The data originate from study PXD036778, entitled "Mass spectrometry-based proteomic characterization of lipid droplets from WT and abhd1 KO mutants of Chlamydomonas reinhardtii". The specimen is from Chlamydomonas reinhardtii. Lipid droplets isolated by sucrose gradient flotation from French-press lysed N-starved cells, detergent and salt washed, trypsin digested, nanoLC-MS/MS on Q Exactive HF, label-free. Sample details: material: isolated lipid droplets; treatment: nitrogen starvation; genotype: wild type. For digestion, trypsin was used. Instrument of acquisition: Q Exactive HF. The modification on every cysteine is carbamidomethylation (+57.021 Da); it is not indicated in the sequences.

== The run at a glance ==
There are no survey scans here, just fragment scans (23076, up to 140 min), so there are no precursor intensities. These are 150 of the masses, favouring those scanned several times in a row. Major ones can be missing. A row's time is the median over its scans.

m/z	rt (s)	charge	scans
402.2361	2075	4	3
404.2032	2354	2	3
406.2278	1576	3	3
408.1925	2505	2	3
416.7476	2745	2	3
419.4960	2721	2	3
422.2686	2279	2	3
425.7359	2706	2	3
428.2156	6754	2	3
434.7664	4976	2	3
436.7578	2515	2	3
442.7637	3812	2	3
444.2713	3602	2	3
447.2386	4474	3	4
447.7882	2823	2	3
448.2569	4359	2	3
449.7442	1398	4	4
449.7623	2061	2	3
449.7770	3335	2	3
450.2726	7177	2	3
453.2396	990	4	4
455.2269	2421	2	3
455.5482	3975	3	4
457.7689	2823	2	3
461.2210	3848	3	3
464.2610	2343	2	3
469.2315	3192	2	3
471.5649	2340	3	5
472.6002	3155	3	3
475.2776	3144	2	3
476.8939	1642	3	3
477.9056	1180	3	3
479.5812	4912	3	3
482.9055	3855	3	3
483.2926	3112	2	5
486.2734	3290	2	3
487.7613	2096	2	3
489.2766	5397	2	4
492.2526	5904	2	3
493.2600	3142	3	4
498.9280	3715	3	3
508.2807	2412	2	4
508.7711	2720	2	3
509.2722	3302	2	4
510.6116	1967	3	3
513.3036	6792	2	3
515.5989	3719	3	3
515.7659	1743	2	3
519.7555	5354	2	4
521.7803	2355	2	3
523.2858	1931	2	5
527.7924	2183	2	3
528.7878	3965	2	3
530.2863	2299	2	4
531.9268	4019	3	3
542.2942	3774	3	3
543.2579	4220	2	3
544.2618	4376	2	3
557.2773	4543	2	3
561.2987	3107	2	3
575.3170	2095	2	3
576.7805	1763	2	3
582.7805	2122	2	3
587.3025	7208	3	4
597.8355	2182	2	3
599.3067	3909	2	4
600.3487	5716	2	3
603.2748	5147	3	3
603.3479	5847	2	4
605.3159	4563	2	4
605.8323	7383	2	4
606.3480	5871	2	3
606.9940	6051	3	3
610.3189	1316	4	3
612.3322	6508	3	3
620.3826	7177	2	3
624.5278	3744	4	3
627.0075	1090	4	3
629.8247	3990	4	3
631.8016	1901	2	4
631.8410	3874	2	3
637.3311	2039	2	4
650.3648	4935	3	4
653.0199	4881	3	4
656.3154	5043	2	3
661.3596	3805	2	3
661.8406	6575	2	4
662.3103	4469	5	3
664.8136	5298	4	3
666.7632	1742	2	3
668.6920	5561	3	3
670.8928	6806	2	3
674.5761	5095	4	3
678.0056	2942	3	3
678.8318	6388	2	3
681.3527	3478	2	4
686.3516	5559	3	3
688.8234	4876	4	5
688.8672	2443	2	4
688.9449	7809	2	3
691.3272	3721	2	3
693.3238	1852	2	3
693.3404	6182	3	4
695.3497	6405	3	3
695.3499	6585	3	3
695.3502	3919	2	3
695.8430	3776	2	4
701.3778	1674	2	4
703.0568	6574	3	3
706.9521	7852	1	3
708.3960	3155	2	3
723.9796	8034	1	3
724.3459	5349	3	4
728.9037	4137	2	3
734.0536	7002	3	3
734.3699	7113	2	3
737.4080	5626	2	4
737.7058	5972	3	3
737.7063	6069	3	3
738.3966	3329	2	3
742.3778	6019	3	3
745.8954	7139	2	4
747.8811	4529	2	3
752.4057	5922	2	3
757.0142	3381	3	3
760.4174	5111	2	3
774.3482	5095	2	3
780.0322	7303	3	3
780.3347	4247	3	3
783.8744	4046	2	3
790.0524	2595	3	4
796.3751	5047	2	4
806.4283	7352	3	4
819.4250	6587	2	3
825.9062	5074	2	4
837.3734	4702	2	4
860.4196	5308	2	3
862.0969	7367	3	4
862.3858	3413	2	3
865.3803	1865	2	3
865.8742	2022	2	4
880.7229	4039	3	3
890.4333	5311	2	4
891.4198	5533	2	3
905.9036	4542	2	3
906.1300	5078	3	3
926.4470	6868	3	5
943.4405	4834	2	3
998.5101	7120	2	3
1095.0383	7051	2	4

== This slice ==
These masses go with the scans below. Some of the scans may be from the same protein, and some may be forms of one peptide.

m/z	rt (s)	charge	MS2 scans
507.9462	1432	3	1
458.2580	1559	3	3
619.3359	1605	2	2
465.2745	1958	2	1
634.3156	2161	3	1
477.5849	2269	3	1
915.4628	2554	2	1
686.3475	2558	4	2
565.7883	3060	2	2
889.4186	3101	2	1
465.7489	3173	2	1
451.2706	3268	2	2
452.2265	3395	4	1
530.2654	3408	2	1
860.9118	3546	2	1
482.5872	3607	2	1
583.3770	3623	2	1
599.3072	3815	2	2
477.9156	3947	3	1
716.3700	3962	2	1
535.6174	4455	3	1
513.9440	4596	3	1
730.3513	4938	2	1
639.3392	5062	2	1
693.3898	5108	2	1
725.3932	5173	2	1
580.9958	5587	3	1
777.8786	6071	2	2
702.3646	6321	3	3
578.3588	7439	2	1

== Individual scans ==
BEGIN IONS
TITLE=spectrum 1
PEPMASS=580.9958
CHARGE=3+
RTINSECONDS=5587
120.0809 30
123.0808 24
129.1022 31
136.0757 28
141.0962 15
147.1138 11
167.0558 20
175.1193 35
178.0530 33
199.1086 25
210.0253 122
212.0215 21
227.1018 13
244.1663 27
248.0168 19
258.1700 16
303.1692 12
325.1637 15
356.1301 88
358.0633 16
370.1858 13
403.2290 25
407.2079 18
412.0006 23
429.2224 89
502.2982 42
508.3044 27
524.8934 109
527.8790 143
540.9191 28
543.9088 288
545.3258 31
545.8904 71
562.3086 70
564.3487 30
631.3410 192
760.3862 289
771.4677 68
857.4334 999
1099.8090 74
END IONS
Rank 1: LKETLSVIPEEVVER, 0.99
From: Mitochondrial proton/calcium exchanger protein (CHLRE_15g639150v5, A0A2K3CWS2)
Assigned peaks:
175.1193  y1 +R
403.2290  y3 +VE
502.2982  y4 +V
631.3410  y5 +E
760.3862  y6 +E
857.4334  y7 +P
429.2224  y7^2
771.4677  b7
199.1086  internal-PE-CO
227.1018  internal-PE

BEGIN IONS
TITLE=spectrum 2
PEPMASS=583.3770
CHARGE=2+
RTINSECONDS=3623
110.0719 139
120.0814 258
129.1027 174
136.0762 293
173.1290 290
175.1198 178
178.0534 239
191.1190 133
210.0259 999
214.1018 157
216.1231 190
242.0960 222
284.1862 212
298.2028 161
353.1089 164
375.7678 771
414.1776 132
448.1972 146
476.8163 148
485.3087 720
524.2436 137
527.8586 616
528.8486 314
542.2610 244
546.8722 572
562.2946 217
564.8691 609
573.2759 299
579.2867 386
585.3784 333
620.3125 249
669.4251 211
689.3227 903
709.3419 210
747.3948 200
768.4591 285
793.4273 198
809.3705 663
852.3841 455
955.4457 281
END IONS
Rank 1: no peptide assigned

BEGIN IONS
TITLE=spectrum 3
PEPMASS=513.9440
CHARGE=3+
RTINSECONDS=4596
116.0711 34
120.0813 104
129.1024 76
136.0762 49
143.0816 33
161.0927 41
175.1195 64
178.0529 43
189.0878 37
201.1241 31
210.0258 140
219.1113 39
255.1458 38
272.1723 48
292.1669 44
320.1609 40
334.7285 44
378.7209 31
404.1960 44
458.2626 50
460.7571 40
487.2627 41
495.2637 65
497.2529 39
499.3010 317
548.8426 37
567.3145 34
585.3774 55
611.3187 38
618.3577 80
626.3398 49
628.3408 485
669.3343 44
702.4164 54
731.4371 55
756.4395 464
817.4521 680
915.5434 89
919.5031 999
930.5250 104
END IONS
Rank 1: STFATIYKEGGLPR, 0.99
From: Uncharacterized protein (CHLRE_01g017050v5, A0A2K3E5T9)
Assigned peaks:
175.1195  y1 +R
272.1723  y2 +P
499.3010  y5 +GGL
628.3408  y6 +E
756.4395  y7 +K
378.7209  y7^2
919.5031  y8 +Y
189.0878  b2 +ST
255.1458  y2-NH3
611.3187  y6-NH3
161.0927  a2
219.1113  internal-FA
292.1669  internal-YK
320.1609  internal-TFA
120.0813  imm. F
136.0762  imm. Y

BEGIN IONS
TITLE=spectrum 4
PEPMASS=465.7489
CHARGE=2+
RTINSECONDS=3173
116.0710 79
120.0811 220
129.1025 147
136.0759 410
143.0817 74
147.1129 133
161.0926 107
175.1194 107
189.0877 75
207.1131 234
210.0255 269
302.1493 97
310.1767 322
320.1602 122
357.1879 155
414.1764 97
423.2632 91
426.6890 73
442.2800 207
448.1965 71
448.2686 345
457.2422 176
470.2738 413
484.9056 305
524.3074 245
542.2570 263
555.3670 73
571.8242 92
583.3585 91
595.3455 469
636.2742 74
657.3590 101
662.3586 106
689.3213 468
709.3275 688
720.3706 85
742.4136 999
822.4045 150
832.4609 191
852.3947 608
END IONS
Against scan 3, the neutral mass is about 609.33 Da lighter. Recurring here: that scan's b2. Shifted by that mass: that scan's y7 to 147.1129 (y1 here), y8 to 310.1767 (y2 here).
Rank 1: STFATIYK, 0.99
From: Uncharacterized protein (CHLRE_01g017050v5, A0A2K3E5T9)
Assigned peaks:
147.1129  y1 +K
310.1767  y2 +Y
423.2632  y3 +I
524.3074  y4 +T
595.3455  y5 +A
742.4136  y6 +F
189.0877  b2 +ST
129.1025  y1-H2O
161.0926  a2
457.2422  prec-NH3^2
302.1493  internal-TFA-H2O
320.1602  internal-TFA
120.0811  imm. F
136.0759  imm. Y

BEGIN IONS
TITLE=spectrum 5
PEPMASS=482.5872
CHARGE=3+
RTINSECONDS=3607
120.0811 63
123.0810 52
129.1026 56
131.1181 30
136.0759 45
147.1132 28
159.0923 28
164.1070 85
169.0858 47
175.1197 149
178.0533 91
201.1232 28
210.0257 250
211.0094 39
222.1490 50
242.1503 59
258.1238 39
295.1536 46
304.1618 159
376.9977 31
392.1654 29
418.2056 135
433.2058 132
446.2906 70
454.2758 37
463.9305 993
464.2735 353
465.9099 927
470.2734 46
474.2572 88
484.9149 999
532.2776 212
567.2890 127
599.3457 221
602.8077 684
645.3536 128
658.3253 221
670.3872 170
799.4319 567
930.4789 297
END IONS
Rank 1: LQAWASLSREER, 0.99
From: Mitochondrial proton/calcium exchanger protein (CHLRE_15g639150v5, A0A2K3CWS2)
Assigned peaks:
175.1197  y1 +R
304.1618  y2 +E
433.2058  y3 +E
295.1536  y4^2 +R
567.2890  y9^2
602.8077  y10^2 +A
242.1503  b2 +LQ
658.3253  y5-H2O
159.0923  imm. W

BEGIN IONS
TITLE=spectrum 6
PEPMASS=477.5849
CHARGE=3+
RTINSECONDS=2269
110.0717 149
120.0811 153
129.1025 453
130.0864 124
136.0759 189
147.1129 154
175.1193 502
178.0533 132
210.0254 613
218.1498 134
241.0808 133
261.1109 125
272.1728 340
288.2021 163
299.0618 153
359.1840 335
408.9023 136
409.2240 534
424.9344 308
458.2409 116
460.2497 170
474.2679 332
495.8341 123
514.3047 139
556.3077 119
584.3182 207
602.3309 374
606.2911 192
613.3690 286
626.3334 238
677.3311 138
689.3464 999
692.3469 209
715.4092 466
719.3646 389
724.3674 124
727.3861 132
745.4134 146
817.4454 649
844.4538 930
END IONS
Rank 1: EEEIIKEEAAAAK, 0.90
From: Mitochondrial proton/calcium exchanger protein (CHLRE_15g639150v5, A0A2K3CWS2)
Assigned peaks:
147.1129  y1 +K
218.1498  y2 +A
689.3464  y7
817.4454  y8 +K
409.2240  y8^2
129.1025  y1-H2O
130.0864  y1-NH3
241.0808  b2-H2O

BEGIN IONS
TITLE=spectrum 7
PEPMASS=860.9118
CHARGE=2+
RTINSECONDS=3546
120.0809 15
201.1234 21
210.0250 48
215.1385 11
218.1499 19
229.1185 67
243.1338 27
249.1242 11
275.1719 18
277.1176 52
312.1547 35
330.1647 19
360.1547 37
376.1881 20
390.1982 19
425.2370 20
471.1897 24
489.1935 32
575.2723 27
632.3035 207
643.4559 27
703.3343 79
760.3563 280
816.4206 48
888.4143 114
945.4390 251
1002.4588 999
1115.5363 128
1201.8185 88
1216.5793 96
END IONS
Rank 1: VEFETLGGGAGAGGQDGAK, 0.99
From: Mitochondrial proton/calcium exchanger protein (CHLRE_15g639150v5, A0A2K3CWS2)
Assigned peaks:
218.1499  y2 +AK
275.1719  y3 +G
390.1982  y4 +D
575.2723  y6 +GQ
632.3035  y7 +G
703.3343  y8 +A
760.3563  y9 +G
888.4143  y11 +GA
945.4390  y12 +G
1002.4588  y13 +G
1115.5363  y14 +L
1216.5793  y15 +T
229.1185  b2 +VE
376.1881  b3 +F
201.1234  a2
215.1385  internal-TL
249.1242  internal-EF-CO
277.1176  internal-EF
120.0809  imm. F

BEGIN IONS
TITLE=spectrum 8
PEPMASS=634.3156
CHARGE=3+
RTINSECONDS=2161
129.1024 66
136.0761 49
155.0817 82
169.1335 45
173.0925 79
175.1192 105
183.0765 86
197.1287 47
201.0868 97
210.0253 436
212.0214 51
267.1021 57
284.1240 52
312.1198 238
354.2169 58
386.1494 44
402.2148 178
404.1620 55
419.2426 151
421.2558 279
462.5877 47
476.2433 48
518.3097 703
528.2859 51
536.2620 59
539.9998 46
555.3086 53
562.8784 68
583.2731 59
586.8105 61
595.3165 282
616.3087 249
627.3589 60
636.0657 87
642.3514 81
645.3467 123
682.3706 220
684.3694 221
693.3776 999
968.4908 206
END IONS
Rank 1: EAEADPVTKESVKIHTM(ox), 0.90
From: Mitochondrial proton/calcium exchanger protein (CHLRE_15g639150v5, A0A2K3CWS2)
Assigned peaks:
267.1021  y2 +TM(ox)
404.1620  y3 +H
645.3467  y5 +KI
595.3165  y10^2
693.3776  y12^2 +PV
201.0868  b2 +EA
386.1494  y3-H2O
586.8105  y10-NH3^2
684.3694  y12-H2O^2
183.0765  b2-H2O
312.1198  b3-H2O
173.0925  a2
284.1240  internal-ADP
642.3514  internal-PVTKES

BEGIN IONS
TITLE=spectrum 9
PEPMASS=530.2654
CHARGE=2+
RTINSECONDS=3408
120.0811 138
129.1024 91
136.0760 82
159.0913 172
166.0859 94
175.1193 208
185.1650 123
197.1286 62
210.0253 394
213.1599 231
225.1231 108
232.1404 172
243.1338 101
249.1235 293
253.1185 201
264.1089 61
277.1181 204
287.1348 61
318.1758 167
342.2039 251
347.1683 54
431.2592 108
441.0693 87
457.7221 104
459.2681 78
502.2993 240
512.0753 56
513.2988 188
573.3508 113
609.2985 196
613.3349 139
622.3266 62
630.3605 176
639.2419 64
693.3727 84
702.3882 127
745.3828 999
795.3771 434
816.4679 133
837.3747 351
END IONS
Rank 1: GAWDQALGGGK, 0.99
From: 3-oxo-5-alpha-steroid 4-dehydrogenase C-terminal domain-containing protein (CHLRE_17g720950v5, A8J6E6)
Assigned peaks:
318.1758  y4
431.2592  y5 +L
502.2993  y6 +A
630.3605  y7 +Q
745.3828  y8 +D
129.1024  y1-H2O
613.3349  y7-NH3
457.7221  y9-NH3^2
159.0913  imm. W

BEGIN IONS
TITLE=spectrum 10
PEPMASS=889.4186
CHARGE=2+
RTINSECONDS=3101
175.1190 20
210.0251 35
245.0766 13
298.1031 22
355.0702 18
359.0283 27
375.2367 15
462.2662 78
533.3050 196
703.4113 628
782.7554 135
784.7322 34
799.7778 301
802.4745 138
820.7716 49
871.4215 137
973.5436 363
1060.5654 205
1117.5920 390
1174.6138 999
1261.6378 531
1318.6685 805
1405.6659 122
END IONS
Rank 1: EDAGSGSGGSGNVGLASSLR, 0.99
From: Peroxisome biogenesis 22-like (CHLRE_06g283150v5, A0A2K3DPS4)
Assigned peaks:
175.1190  y1 +R
375.2367  y3 +SL
462.2662  y4 +S
533.3050  y5 +A
703.4113  y7 +GL
802.4745  y8 +V
973.5436  y10 +GN
1060.5654  y11 +S
1117.5920  y12 +G
1174.6138  y13 +G
1261.6378  y14 +S
1318.6685  y15 +G
245.0766  b2 +ED
298.1031  b3-H2O

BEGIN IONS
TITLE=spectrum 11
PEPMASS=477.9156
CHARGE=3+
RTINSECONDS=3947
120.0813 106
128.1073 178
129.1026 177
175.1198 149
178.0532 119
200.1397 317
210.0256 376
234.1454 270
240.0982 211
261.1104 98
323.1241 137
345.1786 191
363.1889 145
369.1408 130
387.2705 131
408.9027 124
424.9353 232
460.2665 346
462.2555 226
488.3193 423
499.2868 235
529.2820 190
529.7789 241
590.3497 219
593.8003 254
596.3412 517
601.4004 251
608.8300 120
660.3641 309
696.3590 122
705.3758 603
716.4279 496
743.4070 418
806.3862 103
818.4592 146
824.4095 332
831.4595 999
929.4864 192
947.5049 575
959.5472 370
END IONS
Rank 1: NIEQELDKVESK, 0.99
From: Mitochondrial proton/calcium exchanger protein (CHLRE_15g639150v5, A0A2K3CWS2)
Assigned peaks:
234.1454  y2 +SK
363.1889  y3 +E
462.2555  y4 +V
590.3497  y5 +K
705.3758  y6 +D
818.4592  y7 +L
947.5049  y8 +E
129.1026  y1-H2O
345.1786  y3-H2O
929.4864  y8-H2O
529.2820  y9-H2O^2
529.7789  y9-NH3^2
593.8003  y10-H2O^2
200.1397  a2

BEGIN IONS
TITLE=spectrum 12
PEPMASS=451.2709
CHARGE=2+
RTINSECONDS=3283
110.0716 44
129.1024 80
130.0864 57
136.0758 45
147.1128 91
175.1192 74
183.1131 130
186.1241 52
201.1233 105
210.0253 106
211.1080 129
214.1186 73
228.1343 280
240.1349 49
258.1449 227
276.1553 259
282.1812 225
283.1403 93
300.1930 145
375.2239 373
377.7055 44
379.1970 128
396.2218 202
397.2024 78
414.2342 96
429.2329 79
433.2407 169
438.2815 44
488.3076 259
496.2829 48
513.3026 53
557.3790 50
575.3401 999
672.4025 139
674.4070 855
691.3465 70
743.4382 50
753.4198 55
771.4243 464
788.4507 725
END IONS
Rank 1: LNVSLVEK, 0.99
From: Mitochondrial proton/calcium exchanger protein (CHLRE_15g639150v5, A0A2K3CWS2)
Assigned peaks:
147.1128  y1 +K
276.1553  y2 +E
375.2239  y3 +V
488.3076  y4 +L
575.3401  y5 +S
674.4070  y6 +V
788.4507  y7 +N
228.1343  b2 +LN
414.2342  b4 +VS
129.1024  y1-H2O
130.0864  y1-NH3
258.1449  y2-H2O
771.4243  y7-NH3
211.1080  b2-NH3
396.2218  b4-H2O
183.1131  internal-SL-H2O
186.1241  internal-NV-CO
201.1233  internal-SL
214.1186  internal-NV
282.1812  internal-VSL-H2O
300.1930  internal-VSL
429.2329  internal-SLVE

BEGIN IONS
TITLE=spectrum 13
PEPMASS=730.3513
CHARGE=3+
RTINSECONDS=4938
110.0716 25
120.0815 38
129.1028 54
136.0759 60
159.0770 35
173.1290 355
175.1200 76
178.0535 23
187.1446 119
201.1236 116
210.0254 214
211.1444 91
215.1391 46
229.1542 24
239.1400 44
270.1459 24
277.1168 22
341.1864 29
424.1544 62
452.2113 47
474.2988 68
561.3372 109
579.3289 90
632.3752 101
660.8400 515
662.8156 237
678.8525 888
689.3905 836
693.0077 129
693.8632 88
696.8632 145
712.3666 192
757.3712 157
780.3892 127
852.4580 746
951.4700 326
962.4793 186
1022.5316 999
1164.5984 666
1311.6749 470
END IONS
Rank 1: SLSAETSHFM(ox)QTYGASSLVR picked at isotope +1, 0.90
From: Uncharacterized protein (CHLRE_01g017050v5, A0A2K3E5T9)
Assigned peaks:
175.1200  y1 +R
474.2988  y4 +SLV
561.3372  y5 +S
632.3752  y6 +A
689.3905  y7 +G
852.4580  y8 +Y
201.1236  b2 +SL
1164.5984  y11-CH4SO
1311.6749  y12-CH4SO
270.1459  b3-H2O
341.1864  b4-H2O
173.1290  a2
110.0716  imm. H
120.0815  imm. F
136.0759  imm. Y

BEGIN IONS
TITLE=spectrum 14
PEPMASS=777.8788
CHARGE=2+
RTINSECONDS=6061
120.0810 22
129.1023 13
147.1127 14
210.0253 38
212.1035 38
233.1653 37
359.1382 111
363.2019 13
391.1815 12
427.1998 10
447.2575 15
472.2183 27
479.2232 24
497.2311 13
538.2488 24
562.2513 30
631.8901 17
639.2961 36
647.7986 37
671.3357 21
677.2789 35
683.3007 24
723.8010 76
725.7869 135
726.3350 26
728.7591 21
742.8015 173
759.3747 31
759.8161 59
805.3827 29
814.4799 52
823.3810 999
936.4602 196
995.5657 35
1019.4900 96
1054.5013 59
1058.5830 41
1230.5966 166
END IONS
Rank 1: LFPNM(ox)LPSTFEDK, 0.99
From: Mitochondrial proton/calcium exchanger protein (CHLRE_15g639150v5, A0A2K3CWS2)
Assigned peaks:
147.1127  y1 +K
391.1815  y3 +ED
538.2488  y4 +F
639.2961  y5 +T
726.3350  y6 +S
823.3810  y7 +P
936.4602  y8 +L
647.7986  y11^2 +PNM(ox)
129.1023  y1-H2O
1230.5966  y11-CH4SO
233.1653  a2
212.1035  internal-PN
359.1382  internal-PNM(ox)
472.2183  internal-PNM(ox)L
562.2513  internal-PSTFE
677.2789  internal-PSTFED
120.0810  imm. F

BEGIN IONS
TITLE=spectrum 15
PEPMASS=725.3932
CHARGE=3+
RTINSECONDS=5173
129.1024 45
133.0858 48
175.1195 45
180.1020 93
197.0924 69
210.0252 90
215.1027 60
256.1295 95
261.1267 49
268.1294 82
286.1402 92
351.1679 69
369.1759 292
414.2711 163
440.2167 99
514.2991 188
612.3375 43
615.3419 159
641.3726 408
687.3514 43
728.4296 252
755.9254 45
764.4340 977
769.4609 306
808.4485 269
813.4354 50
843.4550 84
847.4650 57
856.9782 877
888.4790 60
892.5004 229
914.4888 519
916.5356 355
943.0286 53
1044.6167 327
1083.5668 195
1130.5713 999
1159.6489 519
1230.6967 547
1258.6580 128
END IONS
Rank 1: LM(ox)QTVVLNKSEADLTPLER picked at isotope +1, 0.95
From: Uncharacterized protein (CHLRE_01g017050v5, A0A2K3E5T9)
Assigned peaks:
175.1195  y1 +R
514.2991  y4 +PLE
615.3419  y5 +T
728.4296  y6 +L
843.4550  y7 +D
914.4888  y8 +A
1130.5713  y10 +SE
1258.6580  y11 +K
261.1267  b2 +LM(ox)

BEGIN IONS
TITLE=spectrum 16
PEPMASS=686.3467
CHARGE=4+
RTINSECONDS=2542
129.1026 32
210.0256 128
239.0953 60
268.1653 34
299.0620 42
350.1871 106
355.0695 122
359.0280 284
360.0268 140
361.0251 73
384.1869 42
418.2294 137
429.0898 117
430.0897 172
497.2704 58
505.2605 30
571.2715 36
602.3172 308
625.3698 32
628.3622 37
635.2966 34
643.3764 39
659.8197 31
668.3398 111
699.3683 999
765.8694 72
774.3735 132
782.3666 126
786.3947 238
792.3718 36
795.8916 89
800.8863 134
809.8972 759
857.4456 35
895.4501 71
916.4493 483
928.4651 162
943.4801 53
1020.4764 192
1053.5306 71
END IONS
Rank 1: EASKVLEEQGHQPNAPVAASPPSPSSK, 0.90
From: Mitochondrial proton/calcium exchanger protein (CHLRE_15g639150v5, A0A2K3CWS2)
Assigned peaks:
418.2294  y4
505.2605  y5 +S
602.3172  y6 +P
699.3683  y7 +P
350.1871  y7^2
786.3947  y8 +S
857.4456  y9 +A
928.4651  y10 +A
628.3622  b6
774.3735  b14^2
809.8972  b15^2 +A
943.4801  b18^2 +PVA
129.1026  y1-H2O
497.2704  b5-H2O
1053.5306  b10-H2O
659.8197  b12-H2O^2
765.8694  b14-NH3^2
800.8863  b15-H2O^2
268.1653  internal-APV

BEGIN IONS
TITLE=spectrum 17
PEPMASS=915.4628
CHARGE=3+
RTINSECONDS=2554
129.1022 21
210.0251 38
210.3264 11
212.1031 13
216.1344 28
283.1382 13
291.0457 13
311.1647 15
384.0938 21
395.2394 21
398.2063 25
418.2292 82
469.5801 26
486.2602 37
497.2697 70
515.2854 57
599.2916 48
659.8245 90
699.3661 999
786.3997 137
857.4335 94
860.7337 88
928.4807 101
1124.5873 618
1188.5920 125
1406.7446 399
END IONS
Rank 1: EASKVLEEQGHQPNAPVAASPPSPSSK picked at isotope +2, 0.90
From: Mitochondrial proton/calcium exchanger protein (CHLRE_15g639150v5, A0A2K3CWS2)
Assigned peaks:
418.2292  y4
699.3661  y7 +PPS
786.3997  y8 +S
857.4335  y9 +A
928.4807  y10 +A
1124.5873  y12 +PV
1406.7446  y15 +PNA
515.2854  b5
129.1022  y1-H2O
216.1344  y2-H2O
398.2063  b4-H2O
497.2697  b5-H2O
659.8245  b12-H2O^2
212.1031  internal-PN
283.1382  internal-PNA

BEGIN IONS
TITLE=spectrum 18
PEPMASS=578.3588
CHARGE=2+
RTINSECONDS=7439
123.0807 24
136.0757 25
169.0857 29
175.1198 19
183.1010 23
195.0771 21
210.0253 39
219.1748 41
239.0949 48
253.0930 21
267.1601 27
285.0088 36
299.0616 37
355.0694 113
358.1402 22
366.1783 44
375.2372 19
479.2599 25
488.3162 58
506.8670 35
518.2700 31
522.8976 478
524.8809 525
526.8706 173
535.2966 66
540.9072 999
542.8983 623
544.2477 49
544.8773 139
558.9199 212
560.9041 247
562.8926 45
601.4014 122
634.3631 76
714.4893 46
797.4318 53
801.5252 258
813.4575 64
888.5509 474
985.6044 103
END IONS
Rank 1: GLPSSLLLLSR, 0.99
From: Mitochondrial proton/calcium exchanger protein (CHLRE_15g639150v5, A0A2K3CWS2)
Assigned peaks:
175.1198  y1 +R
375.2372  y3 +LS
488.3162  y4 +L
601.4014  y5 +L
714.4893  y6 +L
801.5252  y7 +S
888.5509  y8 +S
985.6044  y9 +P

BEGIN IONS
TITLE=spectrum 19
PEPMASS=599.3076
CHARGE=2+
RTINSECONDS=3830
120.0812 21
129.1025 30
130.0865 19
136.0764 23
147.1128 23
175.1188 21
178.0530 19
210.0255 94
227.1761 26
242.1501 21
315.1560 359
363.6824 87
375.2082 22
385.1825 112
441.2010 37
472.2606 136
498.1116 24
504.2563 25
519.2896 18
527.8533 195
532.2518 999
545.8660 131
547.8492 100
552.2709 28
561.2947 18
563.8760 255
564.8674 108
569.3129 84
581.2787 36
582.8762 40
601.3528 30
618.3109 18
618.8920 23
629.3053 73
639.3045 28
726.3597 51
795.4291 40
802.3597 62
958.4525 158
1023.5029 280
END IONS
Rank 1: (ac)-ADRFPPPPMK, 0.99
From: NADH dehydrogenase [ubiquinone] 1 beta subcomplex subunit 7 (CHLRE_06g278188v5, Q6UKY7)
Assigned peaks:
147.1128  y1 +K
375.2082  y3 +PM
472.2606  y4 +P
569.3129  y5 +P
385.1825  b3 +(ac)-ADR
532.2518  b4 +F
629.3053  b5 +P
315.1560  b5^2
726.3597  b6 +P
363.6824  b6^2
129.1025  y1-H2O
130.0865  y1-NH3
504.2563  a4
120.0812  imm. F

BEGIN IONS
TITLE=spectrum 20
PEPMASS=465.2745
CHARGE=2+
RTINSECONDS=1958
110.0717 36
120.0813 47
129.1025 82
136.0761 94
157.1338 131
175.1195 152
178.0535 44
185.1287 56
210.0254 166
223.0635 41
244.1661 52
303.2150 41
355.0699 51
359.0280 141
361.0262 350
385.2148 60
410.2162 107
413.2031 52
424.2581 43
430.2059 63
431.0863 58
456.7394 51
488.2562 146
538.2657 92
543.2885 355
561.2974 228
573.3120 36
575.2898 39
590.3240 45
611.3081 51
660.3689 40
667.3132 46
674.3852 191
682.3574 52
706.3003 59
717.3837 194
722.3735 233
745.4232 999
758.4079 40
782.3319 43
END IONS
Rank 1: AIAIEEKR, 0.98
From: NADH dehydrogenase [ubiquinone] 1 beta subcomplex subunit 7 (CHLRE_06g278188v5, Q6UKY7)
Assigned peaks:
175.1195  y1 +R
303.2150  y2 +K
561.2974  y4 +EE
674.3852  y5 +I
745.4232  y6 +A
185.1287  b2 +AI
543.2885  y4-H2O
157.1338  a2

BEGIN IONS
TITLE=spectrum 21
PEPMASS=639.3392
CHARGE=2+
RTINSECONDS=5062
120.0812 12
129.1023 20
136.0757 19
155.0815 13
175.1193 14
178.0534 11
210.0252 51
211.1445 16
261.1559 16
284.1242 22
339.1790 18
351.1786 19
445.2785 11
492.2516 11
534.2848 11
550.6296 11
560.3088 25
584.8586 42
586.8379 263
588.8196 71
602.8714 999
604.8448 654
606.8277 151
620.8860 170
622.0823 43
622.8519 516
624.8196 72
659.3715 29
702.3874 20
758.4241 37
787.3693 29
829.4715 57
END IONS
Rank 1: ATEFAVVDAINK, 0.90
From: 3-oxo-5-alpha-steroid 4-dehydrogenase C-terminal domain-containing protein (CHLRE_17g720950v5, A8J6E6)
Assigned peaks:
261.1559  y2 +NK
445.2785  y4 +AI
560.3088  y5 +D
659.3715  y6 +V
829.4715  y8 +AV
129.1023  y1-H2O
155.0815  b2-H2O
284.1242  b3-H2O
120.0812  imm. F

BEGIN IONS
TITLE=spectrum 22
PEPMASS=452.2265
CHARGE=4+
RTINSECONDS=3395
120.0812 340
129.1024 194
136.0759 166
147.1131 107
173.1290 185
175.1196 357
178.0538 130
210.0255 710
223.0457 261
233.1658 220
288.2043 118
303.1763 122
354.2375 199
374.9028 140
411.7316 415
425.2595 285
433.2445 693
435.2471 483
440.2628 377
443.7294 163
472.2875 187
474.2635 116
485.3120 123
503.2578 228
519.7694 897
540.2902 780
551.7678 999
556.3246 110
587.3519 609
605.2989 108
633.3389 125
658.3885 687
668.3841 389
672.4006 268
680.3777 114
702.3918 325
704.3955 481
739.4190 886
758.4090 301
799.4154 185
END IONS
Rank 1: FLQDTVSEM(ox)AKDLHR, 0.99
From: Mitochondrial proton/calcium exchanger protein (CHLRE_15g639150v5, A0A2K3CWS2)
Assigned peaks:
175.1196  y1 +R
425.2595  y3 +LH
540.2902  y4 +D
668.3841  y5 +K
739.4190  y6 +A
443.7294  y7^2 +M(ox)
551.7678  y9^2 +SE
605.2989  b5
411.7316  y7-CH4SO^2
519.7694  y9-CH4SO^2
233.1658  a2
120.0812  imm. F

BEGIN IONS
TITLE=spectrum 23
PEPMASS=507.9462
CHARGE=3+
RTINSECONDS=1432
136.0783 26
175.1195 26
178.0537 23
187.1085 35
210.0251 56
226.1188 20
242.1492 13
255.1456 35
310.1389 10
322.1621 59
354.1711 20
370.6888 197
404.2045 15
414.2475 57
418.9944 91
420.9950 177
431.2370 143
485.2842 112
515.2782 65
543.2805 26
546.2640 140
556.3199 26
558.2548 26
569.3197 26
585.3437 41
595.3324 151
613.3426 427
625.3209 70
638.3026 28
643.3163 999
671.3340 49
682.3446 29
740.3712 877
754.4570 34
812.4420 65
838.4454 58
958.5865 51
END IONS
Rank 1: QRVAGTPAGAGAAAAPR, 0.90
From: Peroxisome biogenesis 22-like (CHLRE_06g283150v5, A0A2K3DPS4)
Assigned peaks:
175.1195  y1 +R
414.2475  y4 +AAP
485.2842  y5 +A
556.3199  y6 +A
812.4420  y10
613.3426  b6
255.1456  y2-NH3
595.3324  b6-H2O
585.3437  a6
226.1188  internal-PAG

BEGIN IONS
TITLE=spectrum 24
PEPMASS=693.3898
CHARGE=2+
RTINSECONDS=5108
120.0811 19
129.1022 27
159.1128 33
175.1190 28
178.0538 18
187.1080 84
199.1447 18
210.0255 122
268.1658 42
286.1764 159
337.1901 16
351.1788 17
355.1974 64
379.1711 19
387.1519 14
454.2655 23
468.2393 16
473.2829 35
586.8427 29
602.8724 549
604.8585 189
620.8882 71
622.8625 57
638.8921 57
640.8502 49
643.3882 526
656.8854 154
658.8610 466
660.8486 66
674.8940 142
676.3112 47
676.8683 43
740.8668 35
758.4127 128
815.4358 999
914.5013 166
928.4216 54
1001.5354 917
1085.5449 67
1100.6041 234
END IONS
Rank 1: SVVVSVGN(deam)GLAAVGR, 0.99
From: Mitochondrial proton/calcium exchanger protein (CHLRE_15g639150v5, A0A2K3CWS2)
Assigned peaks:
175.1190  y1 +R
473.2829  y5
643.3882  y7 +GL
758.4127  y8 +N(deam)
815.4358  y9 +G
914.5013  y10 +V
1001.5354  y11 +S
1100.6041  y12 +V
187.1080  b2 +SV
286.1764  b3 +V
268.1658  b3-H2O
454.2655  b5-H2O
159.1128  a2
199.1447  internal-VV

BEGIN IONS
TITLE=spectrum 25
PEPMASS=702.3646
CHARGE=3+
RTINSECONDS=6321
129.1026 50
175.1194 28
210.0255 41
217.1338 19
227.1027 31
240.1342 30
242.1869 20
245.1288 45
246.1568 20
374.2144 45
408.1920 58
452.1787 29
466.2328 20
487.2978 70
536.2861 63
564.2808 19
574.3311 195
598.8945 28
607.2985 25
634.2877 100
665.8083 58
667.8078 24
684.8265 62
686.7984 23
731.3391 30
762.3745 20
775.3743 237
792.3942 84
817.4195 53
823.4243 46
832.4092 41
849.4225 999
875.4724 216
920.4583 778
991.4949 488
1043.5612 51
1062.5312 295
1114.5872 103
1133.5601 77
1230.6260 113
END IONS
Rank 1: unknown

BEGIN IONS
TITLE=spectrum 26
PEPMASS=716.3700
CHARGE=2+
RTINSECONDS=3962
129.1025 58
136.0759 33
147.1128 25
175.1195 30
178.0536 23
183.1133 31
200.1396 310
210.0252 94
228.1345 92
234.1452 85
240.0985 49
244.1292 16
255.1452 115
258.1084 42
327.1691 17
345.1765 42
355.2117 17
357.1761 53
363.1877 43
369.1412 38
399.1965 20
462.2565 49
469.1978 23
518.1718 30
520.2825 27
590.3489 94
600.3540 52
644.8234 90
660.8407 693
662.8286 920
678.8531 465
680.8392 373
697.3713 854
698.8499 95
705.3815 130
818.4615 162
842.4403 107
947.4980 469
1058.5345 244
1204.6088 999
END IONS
Same neutral mass as scan 11, at another charge and at about the same time. The peaks in common include scan 11's y2, y3, y4, y5, y6, y7 and y8.
Rank 1: NIEQELDKVESK, 0.99
From: Mitochondrial proton/calcium exchanger protein (CHLRE_15g639150v5, A0A2K3CWS2)
Assigned peaks:
147.1128  y1 +K
234.1452  y2 +S
363.1877  y3 +E
462.2565  y4 +V
590.3489  y5 +K
705.3815  y6 +D
818.4615  y7 +L
947.4980  y8 +E
1204.6088  y10 +EQ
228.1345  b2 +NI
357.1761  b3 +E
129.1025  y1-H2O
345.1765  y3-H2O
1058.5345  y9-NH3
200.1396  a2

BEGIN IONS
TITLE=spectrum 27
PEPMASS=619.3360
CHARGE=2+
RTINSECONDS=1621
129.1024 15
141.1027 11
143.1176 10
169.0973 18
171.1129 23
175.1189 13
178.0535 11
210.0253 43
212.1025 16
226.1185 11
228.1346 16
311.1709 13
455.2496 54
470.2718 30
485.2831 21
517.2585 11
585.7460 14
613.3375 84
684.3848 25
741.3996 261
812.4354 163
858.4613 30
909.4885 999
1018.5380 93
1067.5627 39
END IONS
Compared with scan 23, the neutral mass is about 284.16 Da lighter. The peaks in common include scan 23's y1, y5 and y10.
Rank 1: VAGTPAGAGAAAAPR, 0.99
From: Peroxisome biogenesis 22-like (CHLRE_06g283150v5, A0A2K3DPS4)
Assigned peaks:
175.1189  y1 +R
485.2831  y5
613.3375  y7 +GA
684.3848  y8 +A
741.3996  y9 +G
812.4354  y10 +A
909.4885  y11 +P
455.2496  y11^2
1067.5627  y13 +GT
171.1129  b2 +VA
228.1346  b3 +G
311.1709  b4-H2O
143.1176  a2
141.1027  internal-PA-CO
169.0973  internal-PA
226.1185  internal-PAG

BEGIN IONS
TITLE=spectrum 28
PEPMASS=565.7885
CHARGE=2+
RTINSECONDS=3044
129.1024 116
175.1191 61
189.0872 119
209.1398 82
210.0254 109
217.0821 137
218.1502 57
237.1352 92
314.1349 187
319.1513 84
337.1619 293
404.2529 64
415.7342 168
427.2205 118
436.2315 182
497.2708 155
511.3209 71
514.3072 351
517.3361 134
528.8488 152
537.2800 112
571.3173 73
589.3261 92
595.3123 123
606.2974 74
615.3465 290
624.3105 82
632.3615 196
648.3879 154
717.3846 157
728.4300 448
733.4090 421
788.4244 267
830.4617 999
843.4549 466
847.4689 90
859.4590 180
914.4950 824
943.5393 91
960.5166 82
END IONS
Rank 1: SEADLTPLER, 0.99
From: Uncharacterized protein (CHLRE_01g017050v5, A0A2K3E5T9)
Assigned peaks:
175.1191  y1 +R
615.3465  y5
728.4300  y6 +L
843.4549  y7 +D
914.4950  y8 +A
217.0821  b2 +SE
497.2708  y4-NH3
189.0872  a2
427.2205  internal-DLTP

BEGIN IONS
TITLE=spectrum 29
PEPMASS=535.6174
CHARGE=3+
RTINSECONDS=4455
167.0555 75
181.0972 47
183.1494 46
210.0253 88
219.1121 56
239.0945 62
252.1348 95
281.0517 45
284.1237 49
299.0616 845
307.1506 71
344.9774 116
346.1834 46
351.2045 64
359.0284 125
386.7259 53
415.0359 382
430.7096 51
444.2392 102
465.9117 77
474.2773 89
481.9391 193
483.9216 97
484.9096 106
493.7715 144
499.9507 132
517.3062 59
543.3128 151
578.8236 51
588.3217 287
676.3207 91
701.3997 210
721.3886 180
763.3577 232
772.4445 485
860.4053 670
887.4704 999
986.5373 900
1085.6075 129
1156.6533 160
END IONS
Against scan 21, this peptide measures about 327.17 Da heavier. Moved by the same mass: that scan's y2 to 588.3217 (y5 here), y4 to 772.4445 (y7 here), y5 to 887.4704 (y8 here), y6 to 986.5373 (y9 here), y8 to 1156.6533 (y11 here).
Rank 1: ATEFAVVDAINKGNR, 0.99
From: 3-oxo-5-alpha-steroid 4-dehydrogenase C-terminal domain-containing protein (CHLRE_17g720950v5, A8J6E6)
Assigned peaks:
346.1834  y3 +GNR
474.2773  y4 +K
588.3217  y5 +N
701.3997  y6 +I
351.2045  y6^2
772.4445  y7 +A
386.7259  y7^2
887.4704  y8 +D
444.2392  y8^2
986.5373  y9 +V
493.7715  y9^2
1085.6075  y10 +V
543.3128  y10^2
1156.6533  y11 +A
578.8236  y11^2
284.1237  b3-H2O
219.1121  internal-FA

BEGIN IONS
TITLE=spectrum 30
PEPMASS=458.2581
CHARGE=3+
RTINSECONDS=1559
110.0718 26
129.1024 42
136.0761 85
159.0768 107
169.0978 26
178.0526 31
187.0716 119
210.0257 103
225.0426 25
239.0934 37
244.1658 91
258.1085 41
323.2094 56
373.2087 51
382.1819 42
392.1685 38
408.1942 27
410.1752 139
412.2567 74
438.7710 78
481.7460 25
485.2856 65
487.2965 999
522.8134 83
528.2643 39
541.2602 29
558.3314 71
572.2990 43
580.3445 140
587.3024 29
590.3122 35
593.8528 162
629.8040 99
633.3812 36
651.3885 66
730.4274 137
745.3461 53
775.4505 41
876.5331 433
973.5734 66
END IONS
Rank 1: DAAAAPPKAPAPAPK, 0.99
From: Mitochondrial proton/calcium exchanger protein (CHLRE_15g639150v5, A0A2K3CWS2)
Assigned peaks:
244.1658  y2 +PK
412.2567  y4 +PA
580.3445  y6 +PA
651.3885  y7 +A
876.5331  y9 +PK
438.7710  y9^2
973.5734  y10 +P
487.2965  y10^2
522.8134  y11^2 +A
558.3314  y12^2 +A
593.8528  y13^2 +A
187.0716  b2 +DA
258.1085  b3 +A
129.1024  y1-H2O
159.0768  a2
169.0978  internal-AP
323.2094  internal-PPK

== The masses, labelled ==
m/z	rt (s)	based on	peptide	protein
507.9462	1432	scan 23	QRVAGTPAGAGAAAAPR	Peroxisome biogenesis 22-like (A0A2K3DPS4)
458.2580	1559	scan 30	DAAAAPPKAPAPAPK	Mitochondrial proton/calcium exchanger protein (A0A2K3CWS2)
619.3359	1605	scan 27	VAGTPAGAGAAAAPR	Peroxisome biogenesis 22-like (A0A2K3DPS4)
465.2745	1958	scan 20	AIAIEEKR	NADH dehydrogenase [ubiquinone] 1 beta subcomplex subunit 7 (Q6UKY7)
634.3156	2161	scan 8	EAEADPVTKESVKIHTM(ox)	Mitochondrial proton/calcium exchanger protein (A0A2K3CWS2)
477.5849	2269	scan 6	EEEIIKEEAAAAK	Mitochondrial proton/calcium exchanger protein (A0A2K3CWS2)
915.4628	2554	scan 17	EASKVLEEQGHQPNAPVAASPPSPSSK picked at isotope +2	Mitochondrial proton/calcium exchanger protein (A0A2K3CWS2)
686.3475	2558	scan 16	EASKVLEEQGHQPNAPVAASPPSPSSK	Mitochondrial proton/calcium exchanger protein (A0A2K3CWS2)
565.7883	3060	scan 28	SEADLTPLER	Uncharacterized protein (A0A2K3E5T9)
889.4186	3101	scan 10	EDAGSGSGGSGNVGLASSLR	Peroxisome biogenesis 22-like (A0A2K3DPS4)
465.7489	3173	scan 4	STFATIYK	Uncharacterized protein (A0A2K3E5T9)
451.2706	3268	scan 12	LNVSLVEK	Mitochondrial proton/calcium exchanger protein (A0A2K3CWS2)
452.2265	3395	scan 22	FLQDTVSEM(ox)AKDLHR	Mitochondrial proton/calcium exchanger protein (A0A2K3CWS2)
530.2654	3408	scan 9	GAWDQALGGGK	3-oxo-5-alpha-steroid 4-dehydrogenase C-terminal domain-containing protein (A8J6E6)
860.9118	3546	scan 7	VEFETLGGGAGAGGQDGAK	Mitochondrial proton/calcium exchanger protein (A0A2K3CWS2)
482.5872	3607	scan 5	LQAWASLSREER	Mitochondrial proton/calcium exchanger protein (A0A2K3CWS2)
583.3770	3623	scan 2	unknown	-
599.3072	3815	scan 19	(ac)-ADRFPPPPMK	NADH dehydrogenase [ubiquinone] 1 beta subcomplex subunit 7 (Q6UKY7)
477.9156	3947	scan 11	NIEQELDKVESK	Mitochondrial proton/calcium exchanger protein (A0A2K3CWS2)
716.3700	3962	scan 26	NIEQELDKVESK	Mitochondrial proton/calcium exchanger protein (A0A2K3CWS2)
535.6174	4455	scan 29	ATEFAVVDAINKGNR	3-oxo-5-alpha-steroid 4-dehydrogenase C-terminal domain-containing protein (A8J6E6)
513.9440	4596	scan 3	STFATIYKEGGLPR	Uncharacterized protein (A0A2K3E5T9)
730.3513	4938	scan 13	SLSAETSHFM(ox)QTYGASSLVR picked at isotope +1	Uncharacterized protein (A0A2K3E5T9)
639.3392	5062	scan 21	ATEFAVVDAINK	3-oxo-5-alpha-steroid 4-dehydrogenase C-terminal domain-containing protein (A8J6E6)
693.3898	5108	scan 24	SVVVSVGN(deam)GLAAVGR	Mitochondrial proton/calcium exchanger protein (A0A2K3CWS2)
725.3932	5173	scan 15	LM(ox)QTVVLNKSEADLTPLER picked at isotope +1	Uncharacterized protein (A0A2K3E5T9)
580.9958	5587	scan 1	LKETLSVIPEEVVER	Mitochondrial proton/calcium exchanger protein (A0A2K3CWS2)
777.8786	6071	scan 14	LFPNM(ox)LPSTFEDK	Mitochondrial proton/calcium exchanger protein (A0A2K3CWS2)
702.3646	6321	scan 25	unknown	-
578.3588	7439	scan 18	GLPSSLLLLSR	Mitochondrial proton/calcium exchanger protein (A0A2K3CWS2)

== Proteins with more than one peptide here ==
- Scans 1, 5, 6, 7, 8, 11, 12, 14, 16, 17, 18, 22, 24, 26 and 30: 13 peptides of Mitochondrial proton/calcium exchanger protein (CHLRE_15g639150v5, A0A2K3CWS2). These scans cover residues 103-117, 153-167, 176-187, 272-284, 304-318, 460-470, 492-525, 599-611, 747-754, 799-810, 879-905 and 916-932 of its 932 residues.
- Scans 3, 4, 13, 15 and 28: 5 peptides of Uncharacterized protein (CHLRE_01g017050v5, A0A2K3E5T9). These scans cover residues 98-116, 147-166 and 245-258 of its 297 residues.
- Scans 9, 21 and 29: 3 peptides of 3-oxo-5-alpha-steroid 4-dehydrogenase C-terminal domain-containing protein (CHLRE_17g720950v5, A8J6E6). These scans cover residues 181-191 and 246-260 of its 367 residues.
- Scans 10, 23 and 27: 3 peptides of Peroxisome biogenesis 22-like (CHLRE_06g283150v5, A0A2K3DPS4). These scans cover residues 61-77 and 248-267 of its 272 residues.
- Scans 19 and 20: 2 peptides of NADH dehydrogenase [ubiquinone] 1 beta subcomplex subunit 7 (CHLRE_06g278188v5, Q6UKY7). These scans cover residues 2-11 and 72-79 of its 86 residues.